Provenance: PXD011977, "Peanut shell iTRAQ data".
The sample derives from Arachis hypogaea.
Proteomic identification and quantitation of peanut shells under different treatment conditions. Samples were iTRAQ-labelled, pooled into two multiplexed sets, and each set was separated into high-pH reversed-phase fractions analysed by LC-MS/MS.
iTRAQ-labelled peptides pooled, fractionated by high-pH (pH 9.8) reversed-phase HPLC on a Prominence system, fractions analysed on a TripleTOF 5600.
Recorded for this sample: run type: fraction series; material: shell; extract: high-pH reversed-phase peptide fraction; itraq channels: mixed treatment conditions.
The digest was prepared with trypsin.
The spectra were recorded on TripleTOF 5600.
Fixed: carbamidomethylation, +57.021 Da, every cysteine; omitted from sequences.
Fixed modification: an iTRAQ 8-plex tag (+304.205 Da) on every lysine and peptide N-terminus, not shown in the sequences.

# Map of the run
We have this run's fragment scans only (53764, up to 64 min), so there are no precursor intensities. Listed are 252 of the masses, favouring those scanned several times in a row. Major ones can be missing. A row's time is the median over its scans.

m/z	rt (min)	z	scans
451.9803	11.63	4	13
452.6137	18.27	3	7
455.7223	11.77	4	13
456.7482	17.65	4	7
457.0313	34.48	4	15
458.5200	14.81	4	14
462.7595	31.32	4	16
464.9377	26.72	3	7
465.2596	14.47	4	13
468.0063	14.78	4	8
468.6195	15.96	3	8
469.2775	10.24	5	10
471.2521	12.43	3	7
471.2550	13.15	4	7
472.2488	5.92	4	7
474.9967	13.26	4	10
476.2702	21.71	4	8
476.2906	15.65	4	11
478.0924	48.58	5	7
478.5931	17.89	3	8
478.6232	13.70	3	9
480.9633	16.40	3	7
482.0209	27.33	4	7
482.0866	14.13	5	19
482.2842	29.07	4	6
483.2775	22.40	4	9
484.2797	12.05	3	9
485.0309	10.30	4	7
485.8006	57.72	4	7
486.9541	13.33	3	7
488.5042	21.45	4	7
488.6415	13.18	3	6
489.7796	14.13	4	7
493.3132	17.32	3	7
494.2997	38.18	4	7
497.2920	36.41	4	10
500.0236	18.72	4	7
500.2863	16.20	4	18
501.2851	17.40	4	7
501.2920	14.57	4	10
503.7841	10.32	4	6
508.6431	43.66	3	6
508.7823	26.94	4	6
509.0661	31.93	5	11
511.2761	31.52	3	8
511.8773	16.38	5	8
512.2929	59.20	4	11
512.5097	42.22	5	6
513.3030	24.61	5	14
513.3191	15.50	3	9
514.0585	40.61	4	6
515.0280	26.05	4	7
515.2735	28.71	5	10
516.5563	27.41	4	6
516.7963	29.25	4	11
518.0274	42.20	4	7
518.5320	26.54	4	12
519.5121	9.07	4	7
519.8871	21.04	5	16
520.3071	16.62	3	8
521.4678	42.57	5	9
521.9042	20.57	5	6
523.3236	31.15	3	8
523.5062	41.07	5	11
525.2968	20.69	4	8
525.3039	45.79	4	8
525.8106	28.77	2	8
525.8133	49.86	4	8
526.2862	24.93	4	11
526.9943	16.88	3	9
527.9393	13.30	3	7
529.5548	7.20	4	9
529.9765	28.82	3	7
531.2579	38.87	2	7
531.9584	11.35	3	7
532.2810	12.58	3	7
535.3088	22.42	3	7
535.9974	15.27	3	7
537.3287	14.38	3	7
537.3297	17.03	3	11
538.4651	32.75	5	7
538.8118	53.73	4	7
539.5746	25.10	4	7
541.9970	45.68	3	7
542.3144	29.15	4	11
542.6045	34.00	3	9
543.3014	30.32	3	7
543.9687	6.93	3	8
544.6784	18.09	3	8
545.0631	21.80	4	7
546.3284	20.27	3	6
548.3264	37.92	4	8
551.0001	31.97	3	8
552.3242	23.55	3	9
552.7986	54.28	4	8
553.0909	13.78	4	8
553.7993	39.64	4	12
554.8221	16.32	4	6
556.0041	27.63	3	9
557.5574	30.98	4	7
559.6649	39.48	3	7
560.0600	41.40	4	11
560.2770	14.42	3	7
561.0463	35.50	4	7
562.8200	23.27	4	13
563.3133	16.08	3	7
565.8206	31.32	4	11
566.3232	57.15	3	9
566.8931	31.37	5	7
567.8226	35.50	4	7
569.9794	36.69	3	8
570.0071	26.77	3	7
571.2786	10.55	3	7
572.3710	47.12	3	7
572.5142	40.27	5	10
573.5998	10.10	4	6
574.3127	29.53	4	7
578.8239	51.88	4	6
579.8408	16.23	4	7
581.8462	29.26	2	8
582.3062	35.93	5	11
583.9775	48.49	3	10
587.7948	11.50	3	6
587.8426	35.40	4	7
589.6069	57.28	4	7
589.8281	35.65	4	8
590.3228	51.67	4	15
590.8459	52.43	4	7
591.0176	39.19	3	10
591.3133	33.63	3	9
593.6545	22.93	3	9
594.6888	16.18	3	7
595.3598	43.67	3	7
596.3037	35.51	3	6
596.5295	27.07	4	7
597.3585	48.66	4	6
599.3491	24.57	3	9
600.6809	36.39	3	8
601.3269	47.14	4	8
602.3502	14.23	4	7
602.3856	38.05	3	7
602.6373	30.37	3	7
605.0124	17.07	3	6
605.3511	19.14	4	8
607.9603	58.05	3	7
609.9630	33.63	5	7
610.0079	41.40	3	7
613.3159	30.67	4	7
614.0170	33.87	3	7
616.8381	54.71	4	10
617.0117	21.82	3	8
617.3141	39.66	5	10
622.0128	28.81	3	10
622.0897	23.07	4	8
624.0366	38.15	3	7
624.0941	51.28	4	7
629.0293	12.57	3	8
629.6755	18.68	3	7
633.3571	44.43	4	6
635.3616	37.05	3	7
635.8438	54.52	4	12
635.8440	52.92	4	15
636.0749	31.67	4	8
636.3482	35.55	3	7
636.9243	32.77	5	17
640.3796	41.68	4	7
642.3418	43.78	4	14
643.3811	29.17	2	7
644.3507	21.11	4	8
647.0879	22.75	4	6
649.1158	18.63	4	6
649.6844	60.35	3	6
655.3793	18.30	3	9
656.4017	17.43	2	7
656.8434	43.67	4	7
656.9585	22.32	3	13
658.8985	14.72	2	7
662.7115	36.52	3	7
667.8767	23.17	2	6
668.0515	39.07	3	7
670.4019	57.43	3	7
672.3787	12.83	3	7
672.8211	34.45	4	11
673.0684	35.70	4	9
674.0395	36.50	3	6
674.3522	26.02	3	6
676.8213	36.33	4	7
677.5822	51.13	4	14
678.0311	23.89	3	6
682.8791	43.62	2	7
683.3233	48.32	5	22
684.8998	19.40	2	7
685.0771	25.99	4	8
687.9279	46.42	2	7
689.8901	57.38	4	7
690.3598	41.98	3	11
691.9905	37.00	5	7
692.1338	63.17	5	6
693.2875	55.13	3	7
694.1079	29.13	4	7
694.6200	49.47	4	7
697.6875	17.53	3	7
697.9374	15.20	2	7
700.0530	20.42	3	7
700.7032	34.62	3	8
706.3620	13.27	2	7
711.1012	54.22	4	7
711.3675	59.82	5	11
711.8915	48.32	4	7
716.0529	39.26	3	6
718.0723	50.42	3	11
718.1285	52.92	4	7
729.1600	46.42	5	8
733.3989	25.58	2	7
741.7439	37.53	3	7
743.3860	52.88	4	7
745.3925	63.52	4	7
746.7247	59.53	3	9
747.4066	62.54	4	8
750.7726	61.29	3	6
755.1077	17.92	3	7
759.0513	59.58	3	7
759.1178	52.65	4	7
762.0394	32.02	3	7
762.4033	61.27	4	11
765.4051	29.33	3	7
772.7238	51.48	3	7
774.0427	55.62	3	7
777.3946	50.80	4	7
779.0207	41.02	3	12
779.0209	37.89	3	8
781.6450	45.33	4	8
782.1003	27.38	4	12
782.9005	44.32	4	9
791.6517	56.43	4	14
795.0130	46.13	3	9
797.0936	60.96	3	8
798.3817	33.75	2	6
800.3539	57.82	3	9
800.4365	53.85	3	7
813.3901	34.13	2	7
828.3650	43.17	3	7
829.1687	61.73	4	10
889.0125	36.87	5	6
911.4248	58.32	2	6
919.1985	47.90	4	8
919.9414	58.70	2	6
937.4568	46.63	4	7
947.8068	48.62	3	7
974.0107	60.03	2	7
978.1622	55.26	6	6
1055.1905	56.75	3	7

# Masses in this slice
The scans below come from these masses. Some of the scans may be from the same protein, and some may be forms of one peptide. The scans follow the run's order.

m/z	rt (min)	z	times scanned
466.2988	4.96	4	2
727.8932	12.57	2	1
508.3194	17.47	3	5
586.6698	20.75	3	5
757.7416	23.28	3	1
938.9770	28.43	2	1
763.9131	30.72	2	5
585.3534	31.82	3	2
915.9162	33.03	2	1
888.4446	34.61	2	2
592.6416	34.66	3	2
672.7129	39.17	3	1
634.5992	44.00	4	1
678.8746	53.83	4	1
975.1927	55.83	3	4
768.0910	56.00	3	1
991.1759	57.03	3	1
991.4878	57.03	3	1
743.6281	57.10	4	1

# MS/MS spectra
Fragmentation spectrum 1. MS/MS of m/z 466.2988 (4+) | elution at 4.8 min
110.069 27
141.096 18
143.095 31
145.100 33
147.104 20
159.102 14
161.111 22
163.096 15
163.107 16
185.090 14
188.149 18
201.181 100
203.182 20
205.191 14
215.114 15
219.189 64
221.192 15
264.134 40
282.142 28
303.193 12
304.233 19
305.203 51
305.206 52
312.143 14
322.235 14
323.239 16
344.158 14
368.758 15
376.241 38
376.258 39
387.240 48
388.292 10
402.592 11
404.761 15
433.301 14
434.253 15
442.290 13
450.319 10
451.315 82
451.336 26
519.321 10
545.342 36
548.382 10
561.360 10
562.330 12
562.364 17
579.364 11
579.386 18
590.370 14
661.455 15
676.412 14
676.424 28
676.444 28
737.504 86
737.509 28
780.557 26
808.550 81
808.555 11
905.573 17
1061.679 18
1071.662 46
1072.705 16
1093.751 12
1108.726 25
Leading candidate: KAPPSPPQK 0.99
Annotated peaks: 264.134 -> internal PPS-H2O | 282.142 -> internal PPS | 387.240 -> y4++ | 451.315 -> y1 | 545.342 -> b5++ | 561.360 -> y2-H2O | 579.364 -> y2 | 676.424 -> y3 | 737.509 -> b1 | 780.557 -> a2 | 808.550 -> b2 | 1071.662 -> b5-H2O

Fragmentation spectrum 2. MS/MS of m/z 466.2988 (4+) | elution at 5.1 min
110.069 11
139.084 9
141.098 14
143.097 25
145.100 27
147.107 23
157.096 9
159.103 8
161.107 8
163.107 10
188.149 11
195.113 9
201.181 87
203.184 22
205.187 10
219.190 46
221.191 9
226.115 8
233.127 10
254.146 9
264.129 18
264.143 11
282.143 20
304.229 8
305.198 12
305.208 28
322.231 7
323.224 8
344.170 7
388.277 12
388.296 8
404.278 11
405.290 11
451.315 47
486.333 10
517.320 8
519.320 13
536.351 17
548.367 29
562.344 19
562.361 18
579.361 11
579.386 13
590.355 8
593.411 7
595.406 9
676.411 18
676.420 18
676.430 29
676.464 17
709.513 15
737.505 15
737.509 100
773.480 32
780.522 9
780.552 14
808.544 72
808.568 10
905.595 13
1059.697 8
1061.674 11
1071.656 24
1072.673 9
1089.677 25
Same precursor as scan 1 and at about the same time. The peaks in common include scan 1's b1, b2, y1 and y3.
Leading candidate: KAPPSPPQK 0.99
Annotated peaks: 282.143 -> internal PPS | 451.315 -> y1 | 562.344 -> y2-NH3 | 676.430 -> y3 | 709.513 -> a1 | 737.509 -> b1 | 773.480 -> y4 | 780.552 -> a2 | 808.544 -> b2 | 905.595 -> b3 | 1071.656 -> b5-H2O | 1089.677 -> b5

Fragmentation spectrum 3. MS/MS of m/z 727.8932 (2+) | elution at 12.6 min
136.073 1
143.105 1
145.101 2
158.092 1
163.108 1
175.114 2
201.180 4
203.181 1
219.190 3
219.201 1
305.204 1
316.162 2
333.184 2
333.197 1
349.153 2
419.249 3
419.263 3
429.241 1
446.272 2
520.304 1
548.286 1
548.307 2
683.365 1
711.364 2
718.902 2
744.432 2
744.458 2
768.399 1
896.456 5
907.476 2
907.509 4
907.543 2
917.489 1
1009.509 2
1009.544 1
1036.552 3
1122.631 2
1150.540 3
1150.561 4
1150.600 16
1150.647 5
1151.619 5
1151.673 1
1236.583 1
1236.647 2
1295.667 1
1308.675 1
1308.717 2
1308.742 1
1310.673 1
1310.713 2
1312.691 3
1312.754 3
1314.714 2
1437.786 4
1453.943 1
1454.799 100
Leading candidate: NEYGQIIGTR 0.99
Annotated peaks: 136.073 -> immonium Y | 158.092 -> y1-NH3 | 316.162 -> y3-NH3 | 333.184 -> y3 | 419.249 -> b1 | 429.241 -> y4-NH3 | 446.272 -> y4 | 520.304 -> a2 | 548.307 -> b2 | 683.365 -> a3 | 711.364 -> b3 | 718.902 -> precursor-H2O++ | 744.432 -> y7 | 896.456 -> b5 | 907.509 -> y8 | 1009.509 -> b6 | 1036.552 -> y9 | 1122.631 -> b7 | 1454.799 -> precursor

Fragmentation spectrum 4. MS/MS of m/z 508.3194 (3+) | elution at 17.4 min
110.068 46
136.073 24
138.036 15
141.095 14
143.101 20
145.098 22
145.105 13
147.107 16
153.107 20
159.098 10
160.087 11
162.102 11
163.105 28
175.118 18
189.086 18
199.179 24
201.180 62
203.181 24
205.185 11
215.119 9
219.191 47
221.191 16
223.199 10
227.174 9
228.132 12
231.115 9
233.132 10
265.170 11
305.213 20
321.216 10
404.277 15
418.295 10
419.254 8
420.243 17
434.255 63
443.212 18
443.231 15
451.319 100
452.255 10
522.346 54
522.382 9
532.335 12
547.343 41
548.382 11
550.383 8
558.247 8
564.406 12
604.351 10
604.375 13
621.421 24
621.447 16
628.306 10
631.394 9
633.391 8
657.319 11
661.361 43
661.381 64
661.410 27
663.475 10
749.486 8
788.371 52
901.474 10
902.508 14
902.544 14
Leading candidate: ELNLQVAK 0.99
Annotated peaks: 305.213 -> cleaved tag | 434.255 -> b1 | 451.319 -> y1 | 522.346 -> y2 | 547.343 -> b2 | 621.421 -> y3 | 633.391 -> a3 | 661.381 -> b3 | 749.486 -> y4 | 902.508 -> b5

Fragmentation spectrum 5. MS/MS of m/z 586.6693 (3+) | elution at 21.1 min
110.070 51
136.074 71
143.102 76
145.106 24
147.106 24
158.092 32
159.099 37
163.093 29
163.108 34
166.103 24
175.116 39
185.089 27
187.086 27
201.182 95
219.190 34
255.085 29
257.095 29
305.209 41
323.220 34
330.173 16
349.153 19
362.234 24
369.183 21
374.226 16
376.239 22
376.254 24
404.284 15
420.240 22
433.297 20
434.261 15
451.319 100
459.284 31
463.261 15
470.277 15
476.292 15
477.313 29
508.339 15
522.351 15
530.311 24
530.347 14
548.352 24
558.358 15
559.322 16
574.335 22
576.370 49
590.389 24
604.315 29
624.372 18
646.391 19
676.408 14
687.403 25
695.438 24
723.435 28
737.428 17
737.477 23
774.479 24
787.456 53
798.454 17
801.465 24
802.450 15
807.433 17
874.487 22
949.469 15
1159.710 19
Leading candidate: ATVFPHNIGLGATR 0.95
Annotated peaks: 110.070 -> immonium H | 158.092 -> y1-NH3 | 175.116 -> y1 | 330.173 -> y3-NH3 | 376.254 -> b1 | 459.284 -> b2-H2O | 470.277 -> b6-H2O++ | 558.358 -> b3-H2O | 574.335 -> y6 | 576.370 -> b3 | 687.403 -> y7 | 723.435 -> b4 | 801.465 -> y8

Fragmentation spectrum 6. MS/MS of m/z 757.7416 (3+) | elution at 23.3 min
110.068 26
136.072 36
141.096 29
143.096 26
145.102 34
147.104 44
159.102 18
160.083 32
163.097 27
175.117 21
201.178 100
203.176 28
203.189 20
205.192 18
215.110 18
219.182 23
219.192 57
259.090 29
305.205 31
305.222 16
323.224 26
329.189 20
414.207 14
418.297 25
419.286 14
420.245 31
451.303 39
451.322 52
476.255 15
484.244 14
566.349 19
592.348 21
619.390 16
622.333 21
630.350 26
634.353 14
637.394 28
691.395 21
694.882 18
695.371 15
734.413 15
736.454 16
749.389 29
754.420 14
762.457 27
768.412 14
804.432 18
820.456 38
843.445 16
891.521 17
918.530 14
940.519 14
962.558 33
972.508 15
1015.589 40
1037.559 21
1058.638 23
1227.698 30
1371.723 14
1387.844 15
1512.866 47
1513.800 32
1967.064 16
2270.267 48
Leading candidate: RQLLNESNEFVADK 0.90
Annotated peaks: 451.322 -> y1 | 566.349 -> y2 | 630.350 -> b8++ | 637.394 -> y3 | 694.882 -> b9++ | 736.454 -> y4 | 768.412 -> b10++ | 1058.638 -> b6 | 1371.723 -> b9-NH3

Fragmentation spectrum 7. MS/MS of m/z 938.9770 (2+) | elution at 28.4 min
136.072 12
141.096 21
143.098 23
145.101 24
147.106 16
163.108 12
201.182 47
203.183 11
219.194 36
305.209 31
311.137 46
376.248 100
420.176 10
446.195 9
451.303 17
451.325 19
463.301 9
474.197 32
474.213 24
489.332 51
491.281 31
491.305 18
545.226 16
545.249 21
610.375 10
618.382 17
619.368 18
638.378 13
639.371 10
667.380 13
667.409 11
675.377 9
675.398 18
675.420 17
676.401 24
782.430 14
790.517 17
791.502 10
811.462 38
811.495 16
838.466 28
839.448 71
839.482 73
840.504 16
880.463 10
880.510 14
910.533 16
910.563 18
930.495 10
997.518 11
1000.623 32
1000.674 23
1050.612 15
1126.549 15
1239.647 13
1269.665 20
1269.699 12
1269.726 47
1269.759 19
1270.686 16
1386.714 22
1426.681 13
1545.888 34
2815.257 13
Leading candidate: WFLETNDSEK 0.90
Annotated peaks: 451.325 -> y1 | 463.301 -> a1 | 491.305 -> b1 | 610.375 -> a2 | 667.380 -> y3 | 782.430 -> y4 | 880.510 -> b4 | 930.495 -> precursor-NH3++ | 997.518 -> y6 | 1126.549 -> y7 | 1239.647 -> y8 | 1386.714 -> y9 | 1426.681 -> b9

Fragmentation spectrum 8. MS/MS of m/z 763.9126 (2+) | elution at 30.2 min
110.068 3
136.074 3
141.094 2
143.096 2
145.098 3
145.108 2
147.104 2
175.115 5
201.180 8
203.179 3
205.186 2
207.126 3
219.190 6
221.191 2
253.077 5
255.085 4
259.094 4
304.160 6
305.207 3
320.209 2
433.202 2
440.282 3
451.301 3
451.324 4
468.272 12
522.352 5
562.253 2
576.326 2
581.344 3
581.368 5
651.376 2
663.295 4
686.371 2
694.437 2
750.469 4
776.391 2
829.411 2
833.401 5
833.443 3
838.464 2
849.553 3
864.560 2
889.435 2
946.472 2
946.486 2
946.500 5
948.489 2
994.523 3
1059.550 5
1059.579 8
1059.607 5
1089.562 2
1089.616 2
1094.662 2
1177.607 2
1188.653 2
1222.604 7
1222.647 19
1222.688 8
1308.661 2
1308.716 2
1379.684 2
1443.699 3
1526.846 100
Leading candidate: YLLGITEEER 0.99
Annotated peaks: 136.074 -> immonium Y | 304.160 -> y2 | 433.202 -> y3 | 440.282 -> a1 | 468.272 -> b1 | 562.253 -> y4 | 581.368 -> b2 | 663.295 -> y5 | 694.437 -> b3 | 776.391 -> y6 | 833.401 -> y7 | 864.560 -> b5 | 946.486 -> y8 | 1059.579 -> y9 | 1526.846 -> precursor

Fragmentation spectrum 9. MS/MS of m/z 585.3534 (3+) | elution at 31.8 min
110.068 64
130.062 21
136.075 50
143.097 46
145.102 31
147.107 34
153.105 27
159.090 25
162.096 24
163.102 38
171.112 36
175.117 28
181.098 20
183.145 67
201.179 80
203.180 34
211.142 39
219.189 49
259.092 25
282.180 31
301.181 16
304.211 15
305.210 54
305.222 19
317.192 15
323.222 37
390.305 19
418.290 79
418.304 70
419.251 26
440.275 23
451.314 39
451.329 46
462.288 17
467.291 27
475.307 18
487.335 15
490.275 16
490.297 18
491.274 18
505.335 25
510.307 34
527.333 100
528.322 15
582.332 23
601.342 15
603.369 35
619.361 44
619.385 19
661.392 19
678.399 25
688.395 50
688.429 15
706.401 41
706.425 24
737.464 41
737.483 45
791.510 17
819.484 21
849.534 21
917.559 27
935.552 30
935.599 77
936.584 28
Leading candidate: LSNSLPTPIPIAAR 0.99
Annotated peaks: 175.117 -> y1 | 282.180 -> internal PIA | 305.210 -> cleaved tag | 317.192 -> y3 | 390.305 -> a1 | 418.304 -> b1 | 505.335 -> b2 | 510.307 -> y5-NH3 | 527.333 -> y5 | 619.361 -> b3 | 688.395 -> b4-H2O | 706.401 -> b4 | 737.464 -> y7 | 819.484 -> b5 | 917.559 -> y9-H2O | 935.552 -> y9

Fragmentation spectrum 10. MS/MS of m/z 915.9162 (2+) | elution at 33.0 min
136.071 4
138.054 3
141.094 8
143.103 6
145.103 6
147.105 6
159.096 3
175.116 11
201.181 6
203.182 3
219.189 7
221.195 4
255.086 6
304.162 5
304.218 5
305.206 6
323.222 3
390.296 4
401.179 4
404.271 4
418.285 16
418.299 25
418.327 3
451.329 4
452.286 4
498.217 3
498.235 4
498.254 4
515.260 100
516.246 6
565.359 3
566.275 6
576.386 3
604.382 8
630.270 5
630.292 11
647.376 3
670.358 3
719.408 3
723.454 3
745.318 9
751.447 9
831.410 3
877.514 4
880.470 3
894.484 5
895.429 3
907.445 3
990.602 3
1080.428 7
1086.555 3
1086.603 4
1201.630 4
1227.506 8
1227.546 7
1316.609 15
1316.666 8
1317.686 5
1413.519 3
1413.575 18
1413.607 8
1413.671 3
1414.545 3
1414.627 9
Leading candidate: IWFYGDDDPNER 0.99
Annotated peaks: 175.116 -> y1 | 304.162 -> y2 | 390.296 -> a1 | 401.179 -> y3-NH3 | 418.299 -> b1 | 498.235 -> y4-NH3 | 515.260 -> y4 | 576.386 -> a2 | 604.382 -> b2 | 630.292 -> y5 | 723.454 -> a3 | 745.318 -> y6 | 751.447 -> b3 | 1080.428 -> y9 | 1086.555 -> b6 | 1227.506 -> y10 | 1316.609 -> b8 | 1413.575 -> y11 | 1413.671 -> b9

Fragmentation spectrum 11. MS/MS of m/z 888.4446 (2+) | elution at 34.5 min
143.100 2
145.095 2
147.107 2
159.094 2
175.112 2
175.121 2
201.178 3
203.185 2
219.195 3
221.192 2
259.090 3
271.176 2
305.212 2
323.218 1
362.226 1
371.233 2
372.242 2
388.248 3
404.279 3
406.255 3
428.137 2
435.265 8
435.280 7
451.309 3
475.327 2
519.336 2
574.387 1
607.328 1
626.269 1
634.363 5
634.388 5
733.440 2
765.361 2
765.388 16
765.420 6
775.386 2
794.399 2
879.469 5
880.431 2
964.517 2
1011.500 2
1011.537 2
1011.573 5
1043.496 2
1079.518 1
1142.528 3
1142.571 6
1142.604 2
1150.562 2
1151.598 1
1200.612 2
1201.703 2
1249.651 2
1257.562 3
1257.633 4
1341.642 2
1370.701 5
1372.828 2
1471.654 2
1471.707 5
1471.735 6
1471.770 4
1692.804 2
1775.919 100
Leading candidate: TLDVYDGTGDFLR 0.99
Annotated peaks: 175.121 -> y1 | 271.176 -> y2-NH3 | 305.212 -> cleaved tag | 406.255 -> b1 | 435.265 -> y3 | 519.336 -> b2 | 607.328 -> y5 | 634.363 -> b3 | 733.440 -> b4 | 765.388 -> y7 | 879.469 -> precursor-H2O++ | 880.431 -> y8 | 1011.537 -> b6 | 1043.496 -> y9 | 1142.528 -> y10 | 1151.598 -> b8-H2O | 1257.562 -> y11 | 1341.642 -> b10

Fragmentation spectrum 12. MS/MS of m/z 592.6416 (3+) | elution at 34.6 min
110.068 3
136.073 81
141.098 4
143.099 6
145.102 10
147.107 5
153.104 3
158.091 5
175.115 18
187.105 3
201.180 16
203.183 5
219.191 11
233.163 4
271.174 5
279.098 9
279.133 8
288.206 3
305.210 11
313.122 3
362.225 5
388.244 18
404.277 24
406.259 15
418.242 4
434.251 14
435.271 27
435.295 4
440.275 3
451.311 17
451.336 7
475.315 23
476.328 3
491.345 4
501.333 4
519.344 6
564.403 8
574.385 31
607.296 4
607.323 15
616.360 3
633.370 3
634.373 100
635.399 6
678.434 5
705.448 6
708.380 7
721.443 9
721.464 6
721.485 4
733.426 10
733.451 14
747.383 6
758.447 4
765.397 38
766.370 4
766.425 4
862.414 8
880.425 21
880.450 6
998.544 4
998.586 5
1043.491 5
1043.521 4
The same neutral mass as scan 11, at another charge and at about the same time. Recurring here: scan 11's b3, b4, y1, y3, y5, y7, y8 and y9.
Leading candidate: TLDVYDGTGDFLR 0.99
Annotated peaks: 136.073 -> immonium Y | 158.091 -> y1-NH3 | 175.115 -> y1 | 271.174 -> y2-NH3 | 279.098 -> internal YD | 288.206 -> y2 | 406.259 -> b1 | 418.242 -> y3-NH3 | 435.271 -> y3 | 491.345 -> a2 | 501.333 -> b2-H2O | 519.344 -> b2 | 607.323 -> y5 | 616.360 -> b3-H2O | 634.373 -> b3 | 705.448 -> a4 | 708.380 -> y6 | 733.451 -> b4 | 747.383 -> y7-H2O | 765.397 -> y7 | 862.414 -> y8-H2O | 880.425 -> y8 | 1043.491 -> y9

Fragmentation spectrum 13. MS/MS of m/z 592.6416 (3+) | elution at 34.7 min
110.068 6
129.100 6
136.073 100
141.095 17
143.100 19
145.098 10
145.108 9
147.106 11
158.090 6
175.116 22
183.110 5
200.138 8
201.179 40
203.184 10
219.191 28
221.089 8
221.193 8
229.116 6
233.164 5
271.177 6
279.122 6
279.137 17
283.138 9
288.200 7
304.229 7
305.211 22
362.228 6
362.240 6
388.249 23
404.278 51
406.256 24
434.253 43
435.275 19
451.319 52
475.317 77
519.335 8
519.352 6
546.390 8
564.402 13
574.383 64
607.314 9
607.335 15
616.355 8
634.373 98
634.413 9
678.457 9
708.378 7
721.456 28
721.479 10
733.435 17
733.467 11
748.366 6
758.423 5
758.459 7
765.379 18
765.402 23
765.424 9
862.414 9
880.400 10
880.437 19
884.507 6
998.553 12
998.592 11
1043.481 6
Same precursor as scan 12 and at about the same time. Shared peaks include scan 12's b4, y1, y2, y3, y5, y6, y7 and y9.
Leading candidate: TLDVYDGTGDFLR 0.99
Annotated peaks: 136.073 -> immonium Y | 158.090 -> y1-NH3 | 175.116 -> y1 | 271.177 -> y2-NH3 | 288.200 -> y2 | 305.211 -> cleaved tag | 406.256 -> b1 | 435.275 -> y3 | 519.352 -> b2 | 607.314 -> y5 | 616.355 -> b3-H2O | 634.373 -> b3 | 708.378 -> y6 | 733.435 -> b4 | 748.366 -> y7-NH3 | 765.379 -> y7 | 862.414 -> y8-H2O | 880.400 -> y8 | 1043.481 -> y9

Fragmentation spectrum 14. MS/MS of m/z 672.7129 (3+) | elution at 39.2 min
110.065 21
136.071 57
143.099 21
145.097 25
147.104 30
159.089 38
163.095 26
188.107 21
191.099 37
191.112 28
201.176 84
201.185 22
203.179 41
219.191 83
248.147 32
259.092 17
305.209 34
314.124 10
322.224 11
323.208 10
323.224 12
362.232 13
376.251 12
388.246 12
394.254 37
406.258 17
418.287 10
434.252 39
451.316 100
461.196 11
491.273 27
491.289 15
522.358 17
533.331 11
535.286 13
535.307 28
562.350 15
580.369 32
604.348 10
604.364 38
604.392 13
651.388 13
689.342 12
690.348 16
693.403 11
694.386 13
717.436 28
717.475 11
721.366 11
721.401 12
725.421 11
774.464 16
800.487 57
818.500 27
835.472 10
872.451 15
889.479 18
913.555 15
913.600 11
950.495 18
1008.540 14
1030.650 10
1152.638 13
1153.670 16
Leading candidate: EGLITLVEYNEK 0.99
Annotated peaks: 406.258 -> a1 | 434.252 -> b1 | 451.316 -> y1 | 491.273 -> b2 | 562.350 -> y2-H2O | 580.369 -> y2 | 604.364 -> b3 | 717.436 -> b4 | 800.487 -> b5-H2O | 818.500 -> b5 | 913.555 -> b6-H2O | 1030.650 -> b7

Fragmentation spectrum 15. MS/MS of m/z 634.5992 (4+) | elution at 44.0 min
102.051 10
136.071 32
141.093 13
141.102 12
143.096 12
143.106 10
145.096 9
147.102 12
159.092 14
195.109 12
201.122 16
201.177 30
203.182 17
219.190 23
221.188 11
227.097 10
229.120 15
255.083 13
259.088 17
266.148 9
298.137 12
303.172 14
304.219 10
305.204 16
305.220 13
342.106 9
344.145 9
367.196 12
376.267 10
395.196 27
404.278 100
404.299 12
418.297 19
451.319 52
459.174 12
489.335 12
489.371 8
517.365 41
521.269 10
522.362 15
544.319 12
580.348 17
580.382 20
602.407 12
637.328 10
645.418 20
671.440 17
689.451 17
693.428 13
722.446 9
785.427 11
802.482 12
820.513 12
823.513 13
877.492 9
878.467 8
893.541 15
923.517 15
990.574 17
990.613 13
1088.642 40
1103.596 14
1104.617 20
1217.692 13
Leading candidate: not identified

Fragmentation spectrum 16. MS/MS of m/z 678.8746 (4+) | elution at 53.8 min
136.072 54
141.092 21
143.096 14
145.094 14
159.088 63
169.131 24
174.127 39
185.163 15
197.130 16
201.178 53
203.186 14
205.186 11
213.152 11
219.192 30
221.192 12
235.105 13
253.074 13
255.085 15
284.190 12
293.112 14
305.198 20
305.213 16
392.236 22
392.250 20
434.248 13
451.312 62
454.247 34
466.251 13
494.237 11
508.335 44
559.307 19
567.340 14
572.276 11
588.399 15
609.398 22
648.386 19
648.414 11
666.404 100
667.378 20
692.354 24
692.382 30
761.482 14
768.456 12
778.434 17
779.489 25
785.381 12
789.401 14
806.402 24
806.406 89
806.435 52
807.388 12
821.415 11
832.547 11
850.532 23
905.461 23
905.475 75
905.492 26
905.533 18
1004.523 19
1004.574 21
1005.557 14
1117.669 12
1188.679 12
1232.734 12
Leading candidate: SWNNVVLAYEPVWAIGTGK 0.99
Annotated peaks: 305.198 -> y3++ | 305.213 -> cleaved tag | 392.250 -> b1 | 451.312 -> y1 | 508.335 -> y2 | 609.398 -> y3 | 648.386 -> y4-H2O | 666.404 -> y4 | 692.354 -> b3 | 761.482 -> y5-H2O | 779.489 -> y5 | 806.406 -> b4 | 850.532 -> y6 | 905.475 -> b5 | 1117.669 -> y8-H2O | 1188.679 -> b8 | 1232.734 -> y9

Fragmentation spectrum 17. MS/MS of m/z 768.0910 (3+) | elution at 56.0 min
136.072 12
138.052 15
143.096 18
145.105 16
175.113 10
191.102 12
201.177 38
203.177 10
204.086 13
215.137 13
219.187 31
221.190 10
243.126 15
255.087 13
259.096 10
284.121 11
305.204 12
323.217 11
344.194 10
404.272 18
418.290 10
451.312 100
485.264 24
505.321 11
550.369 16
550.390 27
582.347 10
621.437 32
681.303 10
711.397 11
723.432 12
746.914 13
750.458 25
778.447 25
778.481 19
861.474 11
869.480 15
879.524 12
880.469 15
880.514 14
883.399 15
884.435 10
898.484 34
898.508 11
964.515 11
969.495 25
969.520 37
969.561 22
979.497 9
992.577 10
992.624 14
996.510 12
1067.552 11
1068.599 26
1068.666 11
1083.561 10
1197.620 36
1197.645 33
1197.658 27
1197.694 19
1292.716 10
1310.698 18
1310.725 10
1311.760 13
Leading candidate: VTYTEAVEILEEAVK 0.99
Annotated peaks: 451.312 -> y1 | 485.264 -> internal EILE | 505.321 -> b2 | 550.390 -> y2 | 750.458 -> y4 | 879.524 -> y5 | 880.469 -> b5-H2O | 898.484 -> b5 | 969.520 -> b6 | 992.577 -> y6 | 1068.599 -> b7 | 1197.620 -> b8 | 1292.716 -> b9-H2O | 1310.725 -> b9

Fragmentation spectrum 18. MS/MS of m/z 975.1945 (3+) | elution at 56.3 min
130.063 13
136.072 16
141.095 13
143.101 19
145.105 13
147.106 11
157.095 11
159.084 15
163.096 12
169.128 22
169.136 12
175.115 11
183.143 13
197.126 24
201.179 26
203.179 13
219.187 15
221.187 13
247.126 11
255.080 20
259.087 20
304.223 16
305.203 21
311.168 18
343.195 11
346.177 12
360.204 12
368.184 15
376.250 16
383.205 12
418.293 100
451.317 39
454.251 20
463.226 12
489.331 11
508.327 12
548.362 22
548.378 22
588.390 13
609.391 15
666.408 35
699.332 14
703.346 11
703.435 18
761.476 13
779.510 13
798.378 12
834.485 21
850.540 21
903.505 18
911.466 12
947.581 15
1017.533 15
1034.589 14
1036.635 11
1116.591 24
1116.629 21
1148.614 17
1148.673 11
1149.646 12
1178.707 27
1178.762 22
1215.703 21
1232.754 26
Compared with scan 16, this peptide measures about 211.09 Da heavier. Shared peaks include scan 16's y1, y3, y3++, y4, y6 and y9. Shifted by that mass: scan 16's b5 to 1116.591 (b7 here).
Leading candidate: IPSWN[+0.9840]NVVLAYEPVWAIGTGK 0.70; IPSWNN[+0.9840]VVLAYEPVWAIGTGK 0.10
Localization is not certain.
Annotated peaks, assuming the first: 305.203 -> y3++ | 418.293 -> b1 | 451.317 -> y1 | 609.391 -> y3 | 666.408 -> y4 | 761.476 -> y5-H2O | 850.540 -> y6 | 903.505 -> b5 | 1017.533 -> b6 | 1116.591 -> b7 | 1215.703 -> y9-NH3 | 1232.754 -> y9

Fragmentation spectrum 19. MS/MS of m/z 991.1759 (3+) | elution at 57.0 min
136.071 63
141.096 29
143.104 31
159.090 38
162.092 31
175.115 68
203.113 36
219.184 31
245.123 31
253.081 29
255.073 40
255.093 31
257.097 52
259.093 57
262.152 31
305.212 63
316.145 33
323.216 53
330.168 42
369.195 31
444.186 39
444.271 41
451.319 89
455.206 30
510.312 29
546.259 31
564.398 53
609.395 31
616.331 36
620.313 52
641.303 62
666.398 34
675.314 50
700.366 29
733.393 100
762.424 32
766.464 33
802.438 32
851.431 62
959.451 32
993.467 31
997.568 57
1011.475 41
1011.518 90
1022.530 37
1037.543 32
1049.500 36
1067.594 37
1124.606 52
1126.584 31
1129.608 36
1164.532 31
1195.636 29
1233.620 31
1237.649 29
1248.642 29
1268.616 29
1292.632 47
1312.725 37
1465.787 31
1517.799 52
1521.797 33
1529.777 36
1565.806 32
Leading candidate: AEDLYDLINTIIQDVQFEDQQR selected as M+1 0.40; AEDLYDLINTILQDVQFEDQQR selected as M+1 0.40
I/L variants: identical fragment masses.
Annotated peaks, assuming the first: 175.115 -> y1 | 305.212 -> cleaved tag | 546.259 -> y4 | 620.313 -> b3 | 675.314 -> y5 | 733.393 -> b4 | 993.467 -> b6-H2O | 1011.475 -> b6 | 1049.500 -> y8 | 1164.532 -> y9 | 1233.620 -> y20++ | 1237.649 -> b8 | 1565.806 -> b11

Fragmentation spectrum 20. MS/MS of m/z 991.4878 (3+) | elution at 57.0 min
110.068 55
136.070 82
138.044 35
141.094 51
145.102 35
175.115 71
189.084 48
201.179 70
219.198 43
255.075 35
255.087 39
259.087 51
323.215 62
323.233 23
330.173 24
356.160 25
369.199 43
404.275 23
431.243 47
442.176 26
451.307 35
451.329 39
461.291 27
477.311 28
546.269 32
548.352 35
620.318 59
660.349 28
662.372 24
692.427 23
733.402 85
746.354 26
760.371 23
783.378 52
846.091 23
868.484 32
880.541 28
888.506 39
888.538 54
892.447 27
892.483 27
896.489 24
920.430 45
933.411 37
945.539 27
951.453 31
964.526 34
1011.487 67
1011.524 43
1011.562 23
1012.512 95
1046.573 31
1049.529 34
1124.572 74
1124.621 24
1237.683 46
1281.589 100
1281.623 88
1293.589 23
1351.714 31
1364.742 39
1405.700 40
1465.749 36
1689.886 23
Leading candidate: AEDLYDLINTIIQDVQ[+0.9840]FEDQQR selected as M+1 0.40; AEDLYDLIN[+0.9840]TIIQDVQFEDQQR selected as M+1 0.15; AEDLYDLIN[+0.9840]TIIQ[+0.9840]DVQFEDQQR 0.10; AEDLYDLIN[+0.9840]TIIQDVQ[+0.9840]FEDQQR 0.05
Annotated peaks, assuming the first: 431.243 -> y3 | 546.269 -> y4 | 620.318 -> b3 | 733.402 -> b4 | 760.371 -> y12++ | 933.411 -> y7-H2O | 1011.487 -> b6 | 1124.572 -> b7 | 1237.683 -> b8 | 1293.589 -> y10 | 1351.714 -> b9

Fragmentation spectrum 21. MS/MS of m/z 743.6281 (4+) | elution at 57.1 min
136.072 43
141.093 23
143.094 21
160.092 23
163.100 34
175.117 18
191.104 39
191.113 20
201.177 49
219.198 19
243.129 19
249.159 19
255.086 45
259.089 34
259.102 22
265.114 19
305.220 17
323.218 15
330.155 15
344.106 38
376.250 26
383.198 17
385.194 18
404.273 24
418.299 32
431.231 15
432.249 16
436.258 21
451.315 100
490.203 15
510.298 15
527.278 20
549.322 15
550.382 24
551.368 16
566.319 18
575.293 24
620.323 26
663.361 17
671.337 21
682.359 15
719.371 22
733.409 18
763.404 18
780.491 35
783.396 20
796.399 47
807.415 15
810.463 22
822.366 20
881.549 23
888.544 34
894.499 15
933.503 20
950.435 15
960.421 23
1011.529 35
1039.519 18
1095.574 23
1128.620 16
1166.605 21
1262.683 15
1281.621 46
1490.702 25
Leading candidate: AEDLYDLINTIIQDVQFEDQQR selected as M+1 0.20; AEDLYDLINTILQDVQFEDQQR selected as M+1 0.20; AEDLYDLIN[+0.9840]TIIQDVQFEDQQR 0.05
Annotated peaks, assuming the first: 175.117 -> y1 | 376.250 -> b1 | 431.231 -> y3 | 620.323 -> b3 | 733.409 -> b4 | 822.366 -> y6 | 950.435 -> y7

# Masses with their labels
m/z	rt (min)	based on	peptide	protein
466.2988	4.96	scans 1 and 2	KAPPSPPQK	Chlorophyll a-b binding protein, chloroplastic (A0A444X279)
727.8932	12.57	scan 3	NEYGQIIGTR	Chlorophyll a-b binding protein, chloroplastic (A0A444X279)
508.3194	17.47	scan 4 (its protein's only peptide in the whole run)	ELNLQVAK	Nucleoside phosphorylase domain-containing protein (A0A445BSI7) (rests on one peptide)
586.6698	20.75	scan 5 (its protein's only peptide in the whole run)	ATVFPHNIGLGATR	Beta-glucosidase (A0A445CSQ8) (rests on one peptide)
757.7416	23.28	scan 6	RQLLNESNEFVADK	Triosephosphate isomerase (A0A445BVJ1)
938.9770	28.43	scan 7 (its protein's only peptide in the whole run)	WFLETNDSEK	Glycosyltransferase (A0A444XBR7) (rests on one peptide)
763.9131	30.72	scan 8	YLLGITEEER	Presequence protease 1/mitochondrial (A0A444XKJ4)
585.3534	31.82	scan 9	LSNSLPTPIPIAAR	cytokinin dehydrogenase (A0A445ENX5)
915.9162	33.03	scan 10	IWFYGDDDPNER	Presequence protease 1/mitochondrial (A0A444XKJ4)
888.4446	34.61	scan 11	TLDVYDGTGDFLR	Presequence protease 1/mitochondrial (A0A444XKJ4)
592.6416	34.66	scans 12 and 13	TLDVYDGTGDFLR	Presequence protease 1/mitochondrial (A0A444XKJ4)
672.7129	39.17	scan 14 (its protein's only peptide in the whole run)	EGLITLVEYNEK	W2 domain-containing protein (A0A445BJG7) (rests on one peptide)
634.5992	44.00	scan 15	unassigned	-
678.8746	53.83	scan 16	SWNNVVLAYEPVWAIGTGK	Triosephosphate isomerase (A0A445BVJ1)
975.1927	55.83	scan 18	IPSWN[+0.9840]NVVLAYEPVWAIGTGK (uncertain)	Triosephosphate isomerase (A0A445BVJ1), if the peptide is right
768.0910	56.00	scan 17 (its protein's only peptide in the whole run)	VTYTEAVEILEEAVK	asparagine--tRNA ligase (A0A445A062) (rests on one peptide)
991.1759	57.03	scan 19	AEDLYDLINTIIQDVQFEDQQR selected as M+1 (only a guess)	Presequence protease 1/mitochondrial (A0A444XKJ4), if the peptide is right
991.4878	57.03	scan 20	AEDLYDLINTIIQDVQ[+0.9840]FEDQQR selected as M+1 (only a guess)	Presequence protease 1/mitochondrial (A0A444XKJ4), if the peptide is right
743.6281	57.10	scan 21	AEDLYDLINTIIQDVQFEDQQR selected as M+1 (only a guess)	Presequence protease 1/mitochondrial (A0A444XKJ4), if the peptide is right

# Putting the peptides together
- Scans 1, 2 and 3: 2 peptides of Chlorophyll a-b binding protein, chloroplastic (Ahy_A10g049736, A0A444X279). These scans cover residues 37-45 and 113-122 of its 285 residues.
- Scans 6 and 16: 2 peptides of Triosephosphate isomerase (Ahy_A08g039181, A0A445BVJ1). These scans cover residues 100-113 and 157-175 of its 253 residues. Scan 18 may belong here too.
- Scans 8, 10, 11, 12 and 13: 3 peptides of Presequence protease 1/mitochondrial (Ahy_B09g096399, A0A444XKJ4). These scans cover residues 327-338, 970-982 and 1019-1028 of its 1085 residues. Scans 19, 20 and 21 may belong here too.